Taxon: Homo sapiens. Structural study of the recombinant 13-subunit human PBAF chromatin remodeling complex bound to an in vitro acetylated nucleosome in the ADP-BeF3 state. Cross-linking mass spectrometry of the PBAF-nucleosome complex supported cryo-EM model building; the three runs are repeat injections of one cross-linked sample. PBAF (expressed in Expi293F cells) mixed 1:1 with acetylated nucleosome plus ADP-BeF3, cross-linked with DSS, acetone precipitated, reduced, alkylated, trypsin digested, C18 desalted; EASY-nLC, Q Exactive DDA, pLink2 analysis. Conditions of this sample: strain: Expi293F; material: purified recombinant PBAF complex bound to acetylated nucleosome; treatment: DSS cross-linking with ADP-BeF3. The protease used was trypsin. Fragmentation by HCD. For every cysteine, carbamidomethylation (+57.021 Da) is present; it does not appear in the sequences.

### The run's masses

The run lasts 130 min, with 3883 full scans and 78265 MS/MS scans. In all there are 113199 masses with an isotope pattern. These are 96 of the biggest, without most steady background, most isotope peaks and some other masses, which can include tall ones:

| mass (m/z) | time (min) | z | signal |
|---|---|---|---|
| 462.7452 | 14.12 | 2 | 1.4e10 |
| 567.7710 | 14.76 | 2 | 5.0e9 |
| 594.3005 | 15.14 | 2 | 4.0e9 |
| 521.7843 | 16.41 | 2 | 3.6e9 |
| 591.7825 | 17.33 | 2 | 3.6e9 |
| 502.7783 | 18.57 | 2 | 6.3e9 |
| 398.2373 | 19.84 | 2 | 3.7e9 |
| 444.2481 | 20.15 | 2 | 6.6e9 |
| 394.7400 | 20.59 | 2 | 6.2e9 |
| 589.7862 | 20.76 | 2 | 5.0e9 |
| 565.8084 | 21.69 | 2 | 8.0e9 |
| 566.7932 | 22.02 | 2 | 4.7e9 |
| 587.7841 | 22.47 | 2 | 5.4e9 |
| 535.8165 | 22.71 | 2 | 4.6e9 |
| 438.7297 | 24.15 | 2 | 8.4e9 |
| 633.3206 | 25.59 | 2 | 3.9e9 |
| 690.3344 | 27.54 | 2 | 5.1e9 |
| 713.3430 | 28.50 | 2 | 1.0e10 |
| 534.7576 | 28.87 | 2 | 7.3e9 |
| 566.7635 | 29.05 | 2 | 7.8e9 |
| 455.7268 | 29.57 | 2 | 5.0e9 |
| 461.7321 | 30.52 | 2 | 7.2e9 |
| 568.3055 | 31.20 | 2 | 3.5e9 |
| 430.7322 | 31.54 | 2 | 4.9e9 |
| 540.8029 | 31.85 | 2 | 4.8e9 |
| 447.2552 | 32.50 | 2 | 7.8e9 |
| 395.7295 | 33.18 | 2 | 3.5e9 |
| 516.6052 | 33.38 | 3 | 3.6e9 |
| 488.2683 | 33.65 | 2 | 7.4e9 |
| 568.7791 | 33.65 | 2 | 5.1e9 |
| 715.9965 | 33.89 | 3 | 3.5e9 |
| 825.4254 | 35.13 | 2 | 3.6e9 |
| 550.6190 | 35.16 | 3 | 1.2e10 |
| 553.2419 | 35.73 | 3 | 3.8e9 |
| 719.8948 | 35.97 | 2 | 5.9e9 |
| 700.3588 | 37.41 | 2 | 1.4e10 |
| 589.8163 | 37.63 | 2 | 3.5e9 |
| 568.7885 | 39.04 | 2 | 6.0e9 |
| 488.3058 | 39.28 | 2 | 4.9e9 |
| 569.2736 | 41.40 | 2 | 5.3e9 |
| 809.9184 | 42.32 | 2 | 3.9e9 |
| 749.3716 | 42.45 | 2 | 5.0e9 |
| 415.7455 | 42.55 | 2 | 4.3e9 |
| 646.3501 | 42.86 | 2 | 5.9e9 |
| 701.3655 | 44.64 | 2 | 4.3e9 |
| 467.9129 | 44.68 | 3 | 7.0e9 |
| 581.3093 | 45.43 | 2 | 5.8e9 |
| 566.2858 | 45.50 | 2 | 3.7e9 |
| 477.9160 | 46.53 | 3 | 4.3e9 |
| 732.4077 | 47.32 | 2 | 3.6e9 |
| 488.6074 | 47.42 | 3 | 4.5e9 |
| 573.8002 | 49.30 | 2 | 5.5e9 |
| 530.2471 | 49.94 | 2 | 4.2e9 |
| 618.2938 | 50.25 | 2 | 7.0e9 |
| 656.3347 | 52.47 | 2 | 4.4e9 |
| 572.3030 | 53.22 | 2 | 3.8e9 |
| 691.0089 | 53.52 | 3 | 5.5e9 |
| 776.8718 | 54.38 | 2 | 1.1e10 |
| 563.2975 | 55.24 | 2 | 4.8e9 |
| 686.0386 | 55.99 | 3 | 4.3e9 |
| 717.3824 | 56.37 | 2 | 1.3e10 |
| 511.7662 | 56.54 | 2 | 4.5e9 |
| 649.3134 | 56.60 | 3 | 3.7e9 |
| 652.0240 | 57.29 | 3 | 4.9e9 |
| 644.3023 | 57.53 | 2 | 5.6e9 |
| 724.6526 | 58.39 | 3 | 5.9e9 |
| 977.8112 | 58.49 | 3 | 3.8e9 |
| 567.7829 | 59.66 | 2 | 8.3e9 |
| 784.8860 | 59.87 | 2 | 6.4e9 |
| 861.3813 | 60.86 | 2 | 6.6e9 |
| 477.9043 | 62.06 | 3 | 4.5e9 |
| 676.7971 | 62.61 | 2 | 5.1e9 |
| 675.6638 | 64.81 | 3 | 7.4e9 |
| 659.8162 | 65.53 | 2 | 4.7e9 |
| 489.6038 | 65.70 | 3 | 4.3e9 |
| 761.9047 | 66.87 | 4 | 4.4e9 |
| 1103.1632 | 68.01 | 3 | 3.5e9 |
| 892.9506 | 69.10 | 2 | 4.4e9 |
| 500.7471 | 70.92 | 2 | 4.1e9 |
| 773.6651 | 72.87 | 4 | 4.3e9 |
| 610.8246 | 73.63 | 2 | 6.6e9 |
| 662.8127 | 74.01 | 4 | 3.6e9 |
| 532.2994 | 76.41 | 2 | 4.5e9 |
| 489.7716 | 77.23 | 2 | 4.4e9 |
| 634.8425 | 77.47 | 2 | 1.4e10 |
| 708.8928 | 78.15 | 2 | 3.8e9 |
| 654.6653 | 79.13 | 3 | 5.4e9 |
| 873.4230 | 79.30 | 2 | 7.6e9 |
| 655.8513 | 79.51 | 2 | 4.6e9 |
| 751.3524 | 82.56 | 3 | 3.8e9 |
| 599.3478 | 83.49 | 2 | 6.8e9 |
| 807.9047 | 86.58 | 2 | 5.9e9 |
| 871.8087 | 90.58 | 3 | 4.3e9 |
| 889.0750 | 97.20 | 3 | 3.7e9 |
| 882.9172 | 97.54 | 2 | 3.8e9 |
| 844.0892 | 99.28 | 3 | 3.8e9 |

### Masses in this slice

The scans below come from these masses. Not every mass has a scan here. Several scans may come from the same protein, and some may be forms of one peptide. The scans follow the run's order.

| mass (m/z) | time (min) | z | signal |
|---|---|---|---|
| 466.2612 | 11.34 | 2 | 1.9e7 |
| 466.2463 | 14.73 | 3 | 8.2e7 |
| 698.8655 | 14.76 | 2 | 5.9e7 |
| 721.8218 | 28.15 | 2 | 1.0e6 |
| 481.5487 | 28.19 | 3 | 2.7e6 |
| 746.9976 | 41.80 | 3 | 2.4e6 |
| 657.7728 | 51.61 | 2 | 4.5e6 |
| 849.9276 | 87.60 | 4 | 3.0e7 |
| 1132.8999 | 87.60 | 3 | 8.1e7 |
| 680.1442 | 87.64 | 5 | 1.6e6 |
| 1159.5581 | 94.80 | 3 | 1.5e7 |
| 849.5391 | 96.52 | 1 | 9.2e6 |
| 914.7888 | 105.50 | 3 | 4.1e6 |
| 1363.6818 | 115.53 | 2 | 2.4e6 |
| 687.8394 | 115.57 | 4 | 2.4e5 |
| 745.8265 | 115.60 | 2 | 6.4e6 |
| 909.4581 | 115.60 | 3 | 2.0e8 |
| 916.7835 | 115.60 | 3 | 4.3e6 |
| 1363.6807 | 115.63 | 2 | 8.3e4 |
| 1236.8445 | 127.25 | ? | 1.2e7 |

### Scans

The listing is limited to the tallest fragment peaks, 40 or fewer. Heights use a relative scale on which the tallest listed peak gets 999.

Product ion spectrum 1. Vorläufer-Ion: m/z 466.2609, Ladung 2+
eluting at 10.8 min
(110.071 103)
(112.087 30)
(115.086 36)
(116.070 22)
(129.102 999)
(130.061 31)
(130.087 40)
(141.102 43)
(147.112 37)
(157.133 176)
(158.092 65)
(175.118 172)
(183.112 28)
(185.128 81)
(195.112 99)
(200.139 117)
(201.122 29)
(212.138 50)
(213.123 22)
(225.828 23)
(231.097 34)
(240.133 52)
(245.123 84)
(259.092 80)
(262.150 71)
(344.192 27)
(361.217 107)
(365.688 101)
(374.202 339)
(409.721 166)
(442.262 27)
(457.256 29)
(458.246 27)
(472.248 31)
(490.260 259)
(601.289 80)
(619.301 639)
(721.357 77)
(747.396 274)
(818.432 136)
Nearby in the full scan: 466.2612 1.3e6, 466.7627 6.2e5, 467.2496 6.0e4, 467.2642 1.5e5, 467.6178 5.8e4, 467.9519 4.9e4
Ion assignments:
175.118: y1 +R
262.150: y2 +S
361.217: y3 +V
490.260: y4 +E
619.301: y5 +E
747.396: y6 +K
374.202: y6(2+)
818.432: y7 +A
409.721: y7(2+)
185.128: b2 +LA
442.262: b4 +KE
158.092: y1-NH3
245.123: y2-NH3
344.192: y3-NH3
472.248: y4-H2O
601.289: y5-H2O
365.688: y6-NH3(2+)
213.123: b4-NH3(2+)
157.133: a2
457.256: prec-H2O(2+)
200.139: internal AK
231.097: internal EE-CO
259.092: internal EE
112.087: imm(R-NH3)
Proposed peptides:
1) LAKEEVSR (prob. 0.99)
Protein: Transcriptional adapter 3 (TADA3, O75528)

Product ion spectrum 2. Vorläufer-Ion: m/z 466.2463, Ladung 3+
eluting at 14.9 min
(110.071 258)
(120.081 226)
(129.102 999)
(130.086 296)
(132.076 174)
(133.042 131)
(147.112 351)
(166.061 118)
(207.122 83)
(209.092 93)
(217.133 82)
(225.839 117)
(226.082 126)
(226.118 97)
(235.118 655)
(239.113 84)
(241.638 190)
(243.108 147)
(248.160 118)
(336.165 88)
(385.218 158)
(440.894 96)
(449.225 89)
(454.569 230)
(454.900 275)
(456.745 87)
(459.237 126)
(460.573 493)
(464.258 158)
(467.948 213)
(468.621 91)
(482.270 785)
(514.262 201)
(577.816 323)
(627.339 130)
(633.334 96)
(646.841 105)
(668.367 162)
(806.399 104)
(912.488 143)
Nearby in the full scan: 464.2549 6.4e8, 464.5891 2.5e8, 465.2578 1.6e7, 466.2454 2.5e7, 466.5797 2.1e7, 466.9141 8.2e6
Ion assignments:
147.112: y1 +K
248.160: y2 +T
385.218: y3 +H
482.270: y4 +P
241.638: y4(2+)
668.367: y6 +SV
912.488: y8 +PF
456.745: y8(2+)
577.816: y10(2+) +NK
243.108: b2 +NQ
129.102: y1-H2O
130.086: y1-NH3
464.258: y4-H2O
633.334: y11-NH3(2+)
226.082: b2-NH3
449.225: b8-H2O(2+)
460.573: prec-NH3(3+)
207.122: internal PH-CO
235.118: internal PH
239.113: internal HT
336.165: internal PHT
110.071: imm(H)
120.081: imm(F)
Proposed peptides:
1) NQNKPFSVPHTK (prob. 0.99)
Protein: Transcriptional adapter 3 (TADA3, O75528)

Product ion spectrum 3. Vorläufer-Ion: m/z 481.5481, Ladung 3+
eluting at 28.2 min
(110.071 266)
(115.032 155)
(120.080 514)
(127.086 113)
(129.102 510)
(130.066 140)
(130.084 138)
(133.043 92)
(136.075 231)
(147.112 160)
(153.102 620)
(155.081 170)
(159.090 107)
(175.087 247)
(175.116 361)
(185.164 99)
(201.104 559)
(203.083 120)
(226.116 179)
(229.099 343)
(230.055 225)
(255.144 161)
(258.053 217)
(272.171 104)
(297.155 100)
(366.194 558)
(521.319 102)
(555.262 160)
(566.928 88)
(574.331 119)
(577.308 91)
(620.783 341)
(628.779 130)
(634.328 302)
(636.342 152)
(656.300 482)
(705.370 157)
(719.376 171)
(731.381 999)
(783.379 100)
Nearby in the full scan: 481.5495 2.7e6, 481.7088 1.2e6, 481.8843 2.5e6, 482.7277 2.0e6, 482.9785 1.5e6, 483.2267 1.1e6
Ion assignments:
147.112: y1 +K
521.319: y4 +AFR
636.342: y5 +D
783.379: y6 +M[Oxidation]
620.783: y10(2+)
656.300: y11(2+) +A
203.083: b2 +MA
129.102: y1-H2O
130.084: y1-NH3
719.376: y6-CH4SO
175.087: a2
120.080: imm(F)
Proposed peptides:
1) MADNEVM[Oxidation]DAFRK (prob. 0.99)
Protein: Transcriptional adapter 3 (TADA3, O75528)

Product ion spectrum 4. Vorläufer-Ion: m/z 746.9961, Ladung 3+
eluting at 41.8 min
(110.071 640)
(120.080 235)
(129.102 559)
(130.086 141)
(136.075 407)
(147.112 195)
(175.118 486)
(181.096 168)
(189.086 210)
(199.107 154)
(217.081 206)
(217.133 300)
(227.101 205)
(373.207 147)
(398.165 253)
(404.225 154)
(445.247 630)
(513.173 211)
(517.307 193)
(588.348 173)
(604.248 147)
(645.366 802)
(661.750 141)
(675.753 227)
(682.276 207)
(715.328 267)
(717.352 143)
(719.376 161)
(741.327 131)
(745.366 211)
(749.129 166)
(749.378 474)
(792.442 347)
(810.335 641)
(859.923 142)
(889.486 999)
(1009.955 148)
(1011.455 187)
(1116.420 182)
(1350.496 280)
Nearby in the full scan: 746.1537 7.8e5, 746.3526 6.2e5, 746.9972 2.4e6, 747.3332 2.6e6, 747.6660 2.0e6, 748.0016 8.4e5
Ion assignments:
175.118: y1 +R
404.225: y3 +TQ
517.307: y4 +L
588.348: y5 +A
645.366: y6 +G
889.486: y8 +PF
445.247: y8(2+)
715.328: y13(2+)
217.081: b2 +SE
682.276: b6
810.335: b7 +Q
1350.496: b12
675.753: b12(2+)
398.165: b4-H2O
1116.420: b10-NH3
189.086: a2
741.327: prec-NH3(3+)
199.107: internal PE-CO
227.101: internal PE
110.071: imm(H)
120.080: imm(F)
Proposed peptides:
1) SEAQHEQPED[Dehydrated]GCPFGALTQR (prob. 0.60)
2) SEAQHEQPE[Dehydrated]DGCPFGALTQR (prob. 0.25)
3) anything else (prob. 0.15)
Protein: Transcriptional adapter 3 (TADA3, O75528)

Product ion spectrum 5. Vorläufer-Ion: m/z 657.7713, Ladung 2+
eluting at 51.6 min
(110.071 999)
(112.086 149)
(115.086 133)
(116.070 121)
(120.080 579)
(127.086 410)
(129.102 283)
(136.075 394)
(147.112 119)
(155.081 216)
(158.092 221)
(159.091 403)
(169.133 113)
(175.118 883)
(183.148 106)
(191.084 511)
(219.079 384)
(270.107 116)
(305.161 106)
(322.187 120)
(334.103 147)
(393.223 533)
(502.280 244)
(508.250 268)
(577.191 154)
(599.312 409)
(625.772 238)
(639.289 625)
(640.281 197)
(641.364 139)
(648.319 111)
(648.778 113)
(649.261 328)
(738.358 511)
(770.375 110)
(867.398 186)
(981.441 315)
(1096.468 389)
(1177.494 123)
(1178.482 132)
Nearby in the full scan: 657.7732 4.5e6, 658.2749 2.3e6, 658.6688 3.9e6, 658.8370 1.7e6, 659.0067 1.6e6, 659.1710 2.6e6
Ion assignments:
175.118: y1 +R
322.187: y2 +F
393.223: y3 +A
508.250: y4 +D
639.289: y5 +M
738.358: y6 +V
867.398: y7 +E
981.441: y8 +N
1096.468: y9 +D
219.079: b2 +M[Oxidation]A
334.103: b3 +D
577.191: b5 +NE
158.092: y1-NH3
305.161: y2-NH3
155.081: b2-CH4SO
270.107: b3-CH4SO
191.084: a2
625.772: prec-CH4SO(2+)
649.261: prec-NH3(2+)
112.086: imm(R-NH3)
120.080: imm(F)
Proposed peptides:
1) M[Oxidation]ADNEVMDAFR (prob. 0.99)
Protein: Transcriptional adapter 3 (TADA3, O75528)

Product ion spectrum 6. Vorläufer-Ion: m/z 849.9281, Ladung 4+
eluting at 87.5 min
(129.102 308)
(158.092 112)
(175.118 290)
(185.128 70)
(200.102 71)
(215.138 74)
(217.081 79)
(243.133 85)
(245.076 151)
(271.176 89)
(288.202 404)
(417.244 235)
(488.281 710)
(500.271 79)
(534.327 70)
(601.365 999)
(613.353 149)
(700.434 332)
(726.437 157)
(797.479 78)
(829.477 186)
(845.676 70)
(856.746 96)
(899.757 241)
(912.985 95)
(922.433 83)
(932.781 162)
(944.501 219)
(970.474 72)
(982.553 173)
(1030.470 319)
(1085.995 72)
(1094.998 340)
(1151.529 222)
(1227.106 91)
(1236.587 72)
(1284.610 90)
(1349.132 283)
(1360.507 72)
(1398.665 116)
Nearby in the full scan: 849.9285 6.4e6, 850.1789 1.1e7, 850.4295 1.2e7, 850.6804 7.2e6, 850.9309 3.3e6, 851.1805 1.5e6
Ion assignments:
175.118: y1 +R
288.202: y2 +L
417.244: y3 +E
488.281: y4 +A
601.365: y5 +L
700.434: y6 +V
829.477: y7 +E
944.501: y8 +D
922.433: y16(2+)
1030.470: y18(2+) +SE
1094.998: y19(2+) +E
1151.529: y20(2+) +L
1236.587: y22(2+) +GL
500.271: b4
613.353: b5 +L
726.437: b6 +I
797.479: b7 +A
982.553: b9 +QG
912.985: b16(2+)
1227.106: b22(2+)
1284.610: b23(2+) +D
856.746: b23(3+)
1349.132: b24(2+) +E
899.757: b24(3+)
1398.665: b25(2+) +V
932.781: b25(3+)
970.474: b26(3+) +L
158.092: y1-NH3
271.176: y2-NH3
1085.995: y19-H2O(2+)
845.676: prec-NH3(4+)
185.128: internal IA
200.102: internal AQ
215.138: internal EL-CO
217.081: internal ES
243.133: internal EL
245.076: internal ED
Proposed peptides:
1) IKEELIAQGLLESEDRPAEDSEDEVLAELR (prob. 0.98)
Protein: Transcriptional adapter 3 (TADA3, O75528)

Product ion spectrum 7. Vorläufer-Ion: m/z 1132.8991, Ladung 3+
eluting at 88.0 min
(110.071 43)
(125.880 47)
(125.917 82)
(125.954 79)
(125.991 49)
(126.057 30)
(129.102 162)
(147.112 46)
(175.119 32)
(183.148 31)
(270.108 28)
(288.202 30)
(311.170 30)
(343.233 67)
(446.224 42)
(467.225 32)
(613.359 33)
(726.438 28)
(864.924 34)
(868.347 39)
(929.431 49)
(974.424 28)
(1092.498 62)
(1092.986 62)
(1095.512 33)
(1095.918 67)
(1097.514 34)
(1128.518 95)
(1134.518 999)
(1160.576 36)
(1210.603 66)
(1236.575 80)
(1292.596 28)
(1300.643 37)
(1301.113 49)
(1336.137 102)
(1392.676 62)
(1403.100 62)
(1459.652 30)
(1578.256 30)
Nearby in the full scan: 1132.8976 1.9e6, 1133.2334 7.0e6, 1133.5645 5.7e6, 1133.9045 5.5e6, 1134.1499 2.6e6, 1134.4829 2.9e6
The same neutral mass as scan 6, at another charge. Shared peaks include scan 6's b5, b6, y1, y2 and y22(2+).
Ion assignments:
175.119: y1 +R
288.202: y2 +L
1160.576: y10
864.924: y15(2+)
1236.575: y22(2+)
1336.137: y24(2+) +AQ
1392.676: y25(2+) +I
1578.256: y28(2+) +EEL
613.359: b5
726.438: b6 +I
343.233: a3
Proposed peptides:
1) IKEELIAQGLLESEDRPAEDSEDEVLAELR (prob. 0.90)
Protein: Transcriptional adapter 3 (TADA3, O75528)

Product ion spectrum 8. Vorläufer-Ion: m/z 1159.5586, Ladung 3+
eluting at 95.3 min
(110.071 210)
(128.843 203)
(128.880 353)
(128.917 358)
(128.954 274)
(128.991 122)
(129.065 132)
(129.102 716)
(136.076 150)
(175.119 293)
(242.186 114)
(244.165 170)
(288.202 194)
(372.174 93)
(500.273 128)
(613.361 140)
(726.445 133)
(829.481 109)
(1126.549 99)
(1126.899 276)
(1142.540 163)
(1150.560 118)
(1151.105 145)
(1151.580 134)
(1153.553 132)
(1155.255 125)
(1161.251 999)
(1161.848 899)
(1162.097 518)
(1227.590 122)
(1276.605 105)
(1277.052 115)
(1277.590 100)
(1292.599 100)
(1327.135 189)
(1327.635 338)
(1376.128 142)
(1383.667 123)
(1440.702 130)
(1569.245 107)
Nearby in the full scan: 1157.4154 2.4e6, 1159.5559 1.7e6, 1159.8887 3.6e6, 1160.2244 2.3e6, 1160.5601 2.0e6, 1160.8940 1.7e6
Against scan 6, the neutral mass is about 79.97 Da heavier. Shared peaks include that scan's b4, b5, b6, y1, y2 and y7.
Ion assignments:
175.119: y1 +R
288.202: y2 +L
829.481: y7
1376.128: y24(2+)
242.186: b2 +IK
500.273: b4 +EE
613.361: b5 +L
726.445: b6 +I
1142.540: y20-H3PO4(2+)
1227.590: y22-H3PO4(2+)
1327.135: y24-H3PO4(2+)
1383.667: y25-H3PO4(2+)
1569.245: y28-H3PO4(2+)
1126.899: prec-H3PO4(3+)
1153.553: prec-H2O(3+)
1327.635: y24-H3PO4(2+)+i
Proposed peptides:
1) IKEELIAQGLLESEDRPAEDS[Phospho]EDEVLAELR (prob. 0.70)
2) IKEELIAQGLLES[Phospho]EDRPAEDSEDEVLAELR (prob. 0.15)
3) anything else (prob. 0.15)
Protein: Transcriptional adapter 3 (TADA3, O75528), if the peptide is right

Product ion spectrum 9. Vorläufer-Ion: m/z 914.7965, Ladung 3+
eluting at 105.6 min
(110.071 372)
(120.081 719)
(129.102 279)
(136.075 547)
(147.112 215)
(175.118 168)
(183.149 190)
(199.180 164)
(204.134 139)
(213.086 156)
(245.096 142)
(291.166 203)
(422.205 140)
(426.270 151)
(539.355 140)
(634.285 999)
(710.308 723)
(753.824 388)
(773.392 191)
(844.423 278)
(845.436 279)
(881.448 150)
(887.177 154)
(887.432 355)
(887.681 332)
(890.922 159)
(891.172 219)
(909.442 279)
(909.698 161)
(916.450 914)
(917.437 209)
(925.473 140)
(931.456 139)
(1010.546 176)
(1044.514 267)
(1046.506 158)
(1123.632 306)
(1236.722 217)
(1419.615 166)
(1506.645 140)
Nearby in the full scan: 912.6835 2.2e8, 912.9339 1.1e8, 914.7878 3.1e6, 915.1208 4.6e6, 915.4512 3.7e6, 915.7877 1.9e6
Ion assignments:
147.112: y1 +K
204.134: y2 +G
291.166: y3 +S
422.205: y4 +M
634.285: y6 +PD
844.423: y8 +PI
931.456: y9 +S
1419.615: y13
710.308: y13(2+)
1506.645: y14 +S
753.824: y14(2+)
426.270: b4
539.355: b5 +L
1010.546: b9
1123.632: b10 +I
1236.722: b11 +I
129.102: y1-H2O
199.180: a2
213.086: internal PD
245.096: internal PM[Oxidation]
Proposed peptides:
1) LLQALVEENIISPM[Oxidation]EDSPIPDMSGK (prob. 0.90)
Protein: Transcriptional adapter 3 (TADA3, O75528)

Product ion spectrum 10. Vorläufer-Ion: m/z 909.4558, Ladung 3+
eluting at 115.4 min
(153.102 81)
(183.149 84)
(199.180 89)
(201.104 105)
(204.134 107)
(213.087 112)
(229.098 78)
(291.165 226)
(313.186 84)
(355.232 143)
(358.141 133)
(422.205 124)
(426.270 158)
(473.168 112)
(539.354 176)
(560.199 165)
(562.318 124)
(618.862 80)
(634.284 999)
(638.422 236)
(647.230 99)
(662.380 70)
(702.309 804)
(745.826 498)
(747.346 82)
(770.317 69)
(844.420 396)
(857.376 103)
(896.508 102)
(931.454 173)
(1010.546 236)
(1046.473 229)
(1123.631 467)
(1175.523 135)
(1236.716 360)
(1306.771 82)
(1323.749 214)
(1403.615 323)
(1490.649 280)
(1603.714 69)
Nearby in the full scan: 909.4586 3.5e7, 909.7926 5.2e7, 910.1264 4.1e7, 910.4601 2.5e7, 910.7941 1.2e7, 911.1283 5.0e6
Against scan 9, the neutral mass is about 16.02 Da lighter. The peaks in common include scan 9's b10, b11, y2, y3, y4, y6, y8 and y9. Moved by the same mass, divided by the ion's charge: that scan's y13 to 1403.615, y13(2+) to 702.309, y14 to 1490.649, y14(2+) to 745.826.
Ion assignments:
204.134: y2 +GK
291.165: y3 +S
422.205: y4 +M
634.284: y6 +PD
844.420: y8 +PI
931.454: y9 +S
1046.473: y10 +D
1175.523: y11 +E
1403.615: y13 +PM
702.309: y13(2+)
1490.649: y14 +S
745.826: y14(2+)
355.232: b3 +LLQ
426.270: b4 +A
539.354: b5 +L
638.422: b6 +V
896.508: b8 +EE
1010.546: b9 +N
1123.631: b10 +I
1236.716: b11 +I
1323.749: b12 +S
199.180: a2
201.104: internal PM-CO
213.087: internal PD
229.098: internal PM
313.186: internal LQA
358.141: internal PME
473.168: internal PMED
560.199: internal PMEDS
Proposed peptides:
1) LLQALVEENIISPMEDSPIPDMSGK (prob. 0.99)
Protein: Transcriptional adapter 3 (TADA3, O75528)

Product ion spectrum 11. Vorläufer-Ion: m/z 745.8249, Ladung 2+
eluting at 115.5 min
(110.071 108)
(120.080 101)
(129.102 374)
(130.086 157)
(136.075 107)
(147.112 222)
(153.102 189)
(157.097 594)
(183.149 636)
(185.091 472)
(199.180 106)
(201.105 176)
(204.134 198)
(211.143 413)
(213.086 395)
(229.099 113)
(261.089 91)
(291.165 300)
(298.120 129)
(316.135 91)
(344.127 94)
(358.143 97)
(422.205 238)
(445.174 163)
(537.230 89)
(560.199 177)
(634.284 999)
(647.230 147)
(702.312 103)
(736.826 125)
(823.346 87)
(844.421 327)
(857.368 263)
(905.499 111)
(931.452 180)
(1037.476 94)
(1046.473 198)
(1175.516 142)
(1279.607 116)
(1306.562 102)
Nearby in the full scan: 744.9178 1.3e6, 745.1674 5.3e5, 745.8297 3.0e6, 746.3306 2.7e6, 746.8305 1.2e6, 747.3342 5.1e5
Compared with scan 10, this peptide measures about 1235.71 Da lighter. The two peak together, so the shorter may have broken off the longer in the ion source. Recurring here: that scan's y3, y4, y6, y8, y9, y10, y11 and y13(2+).
Ion assignments:
147.112: y1 +K
204.134: y2 +G
291.165: y3 +S
422.205: y4 +M
537.230: y5 +D
634.284: y6 +P
844.421: y8 +PI
931.452: y9 +S
1046.473: y10 +D
1175.516: y11 +E
1306.562: y12 +M
702.312: y13(2+) +P
185.091: b2 +SP
316.135: b3 +M
445.174: b4 +E
560.199: b5 +D
647.230: b6 +S
857.368: b8 +PI
129.102: y1-H2O
130.086: y1-NH3
298.120: b3-H2O
157.097: a2
736.826: prec-H2O(2+)
183.149: internal PI-CO
201.105: internal PM-CO
211.143: internal PI
213.086: internal PD
229.099: internal PM
261.089: internal ME
344.127: internal PDM
358.143: internal PME
Proposed peptides:
1) SPMEDSPIPDMSGK (prob. 0.99)
Protein: Transcriptional adapter 3 (TADA3, O75528)

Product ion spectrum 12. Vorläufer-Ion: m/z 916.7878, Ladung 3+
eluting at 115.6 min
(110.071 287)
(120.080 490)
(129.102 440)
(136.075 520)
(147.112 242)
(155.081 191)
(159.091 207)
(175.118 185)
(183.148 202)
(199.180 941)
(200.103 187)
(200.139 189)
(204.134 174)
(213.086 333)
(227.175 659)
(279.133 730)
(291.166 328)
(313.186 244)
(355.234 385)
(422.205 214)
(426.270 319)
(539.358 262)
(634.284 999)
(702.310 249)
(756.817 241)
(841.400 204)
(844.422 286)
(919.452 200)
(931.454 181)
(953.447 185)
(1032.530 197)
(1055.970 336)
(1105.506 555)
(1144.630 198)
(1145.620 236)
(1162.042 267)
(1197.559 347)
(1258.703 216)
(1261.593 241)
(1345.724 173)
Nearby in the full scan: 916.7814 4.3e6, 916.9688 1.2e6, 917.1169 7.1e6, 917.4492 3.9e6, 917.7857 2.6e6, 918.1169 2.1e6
Compared with scan 10, this peptide measures about 22.00 Da heavier. The peaks in common include that scan's b5, y2, y3, y4, y6, y8, y9 and y13(2+). Moved by the same mass: that scan's b9 to 1032.530, b10 to 1145.620, b11 to 1258.703, b12 to 1345.724.
Ion assignments:
147.112: y1 +K
204.134: y2 +G
291.166: y3 +S
422.205: y4 +M
634.284: y6 +PD
844.422: y8 +PI
931.454: y9 +S
702.310: y13(2+)
1055.970: y19(2+)
1105.506: y20(2+) +V
1162.042: y21(2+) +L
1197.559: y22(2+) +A
1261.593: y23(2+) +Q
841.400: y23(3+)
227.175: b2 +LL
355.234: b3 +Q
426.270: b4 +A
539.358: b5 +L
1032.530: b9
1145.620: b10 +I
1258.703: b11 +I
1345.724: b12 +S
129.102: y1-H2O
199.180: a2
200.103: internal QA
213.086: internal PD
313.186: internal LQA
Proposed peptides:
1) LLQALVEENIISPMEDSPIPDMSGK plus a sodium ion in place of a proton (+21.982 Da), site not determined (prob. 0.90)
Protein: Transcriptional adapter 3 (TADA3, O75528)

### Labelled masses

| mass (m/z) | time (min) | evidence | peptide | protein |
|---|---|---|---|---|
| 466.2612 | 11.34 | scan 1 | LAKEEVSR | TADA3 |
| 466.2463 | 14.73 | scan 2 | NQNKPFSVPHTK | TADA3 |
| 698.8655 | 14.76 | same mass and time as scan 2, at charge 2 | NQNKPFSVPHTK | TADA3 |
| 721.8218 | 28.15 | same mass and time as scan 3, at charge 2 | MADNEVM[Oxidation]DAFRK | TADA3 |
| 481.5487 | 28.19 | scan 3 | MADNEVM[Oxidation]DAFRK | TADA3 |
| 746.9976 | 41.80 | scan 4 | SEAQHEQPED[Dehydrated]GCPFGALTQR (site uncertain) | TADA3 |
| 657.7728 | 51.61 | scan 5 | M[Oxidation]ADNEVMDAFR | TADA3 |
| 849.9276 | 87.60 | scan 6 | IKEELIAQGLLESEDRPAEDSEDEVLAELR | TADA3 |
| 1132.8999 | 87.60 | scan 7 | IKEELIAQGLLESEDRPAEDSEDEVLAELR | TADA3 |
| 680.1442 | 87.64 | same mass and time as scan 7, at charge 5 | IKEELIAQGLLESEDRPAEDSEDEVLAELR | TADA3 |
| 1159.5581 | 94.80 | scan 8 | IKEELIAQGLLESEDRPAEDS[Phospho]EDEVLAELR (uncertain) | TADA3, if the peptide is right |
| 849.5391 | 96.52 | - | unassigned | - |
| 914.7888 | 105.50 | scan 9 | LLQALVEENIISPM[Oxidation]EDSPIPDMSGK | TADA3 |
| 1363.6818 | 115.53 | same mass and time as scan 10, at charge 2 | LLQALVEENIISPMEDSPIPDMSGK | TADA3 |
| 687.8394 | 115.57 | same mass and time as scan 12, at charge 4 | LLQALVEENIISPMEDSPIPDMSGK plus a sodium ion in place of a proton (+21.982 Da), site not determined | TADA3 |
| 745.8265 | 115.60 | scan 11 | SPMEDSPIPDMSGK | TADA3 |
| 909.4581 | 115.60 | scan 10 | LLQALVEENIISPMEDSPIPDMSGK | TADA3 |
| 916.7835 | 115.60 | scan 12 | LLQALVEENIISPMEDSPIPDMSGK with a sodium ion in place of a proton (+21.982 Da); the site is not settled | TADA3 |
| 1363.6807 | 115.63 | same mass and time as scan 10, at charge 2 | LLQALVEENIISPMEDSPIPDMSGK | TADA3 |
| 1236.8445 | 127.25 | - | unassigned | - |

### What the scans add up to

- Scans 1, 2, 3, 4, 5, 6, 7, 9, 10, 11 and 12: 8 peptides of Transcriptional adapter 3 (TADA3, O75528). These scans cover residues 244-288, 301-312, 318-347, 370-377 and 386-397 of its 432 residues. Scan 8 may belong here too.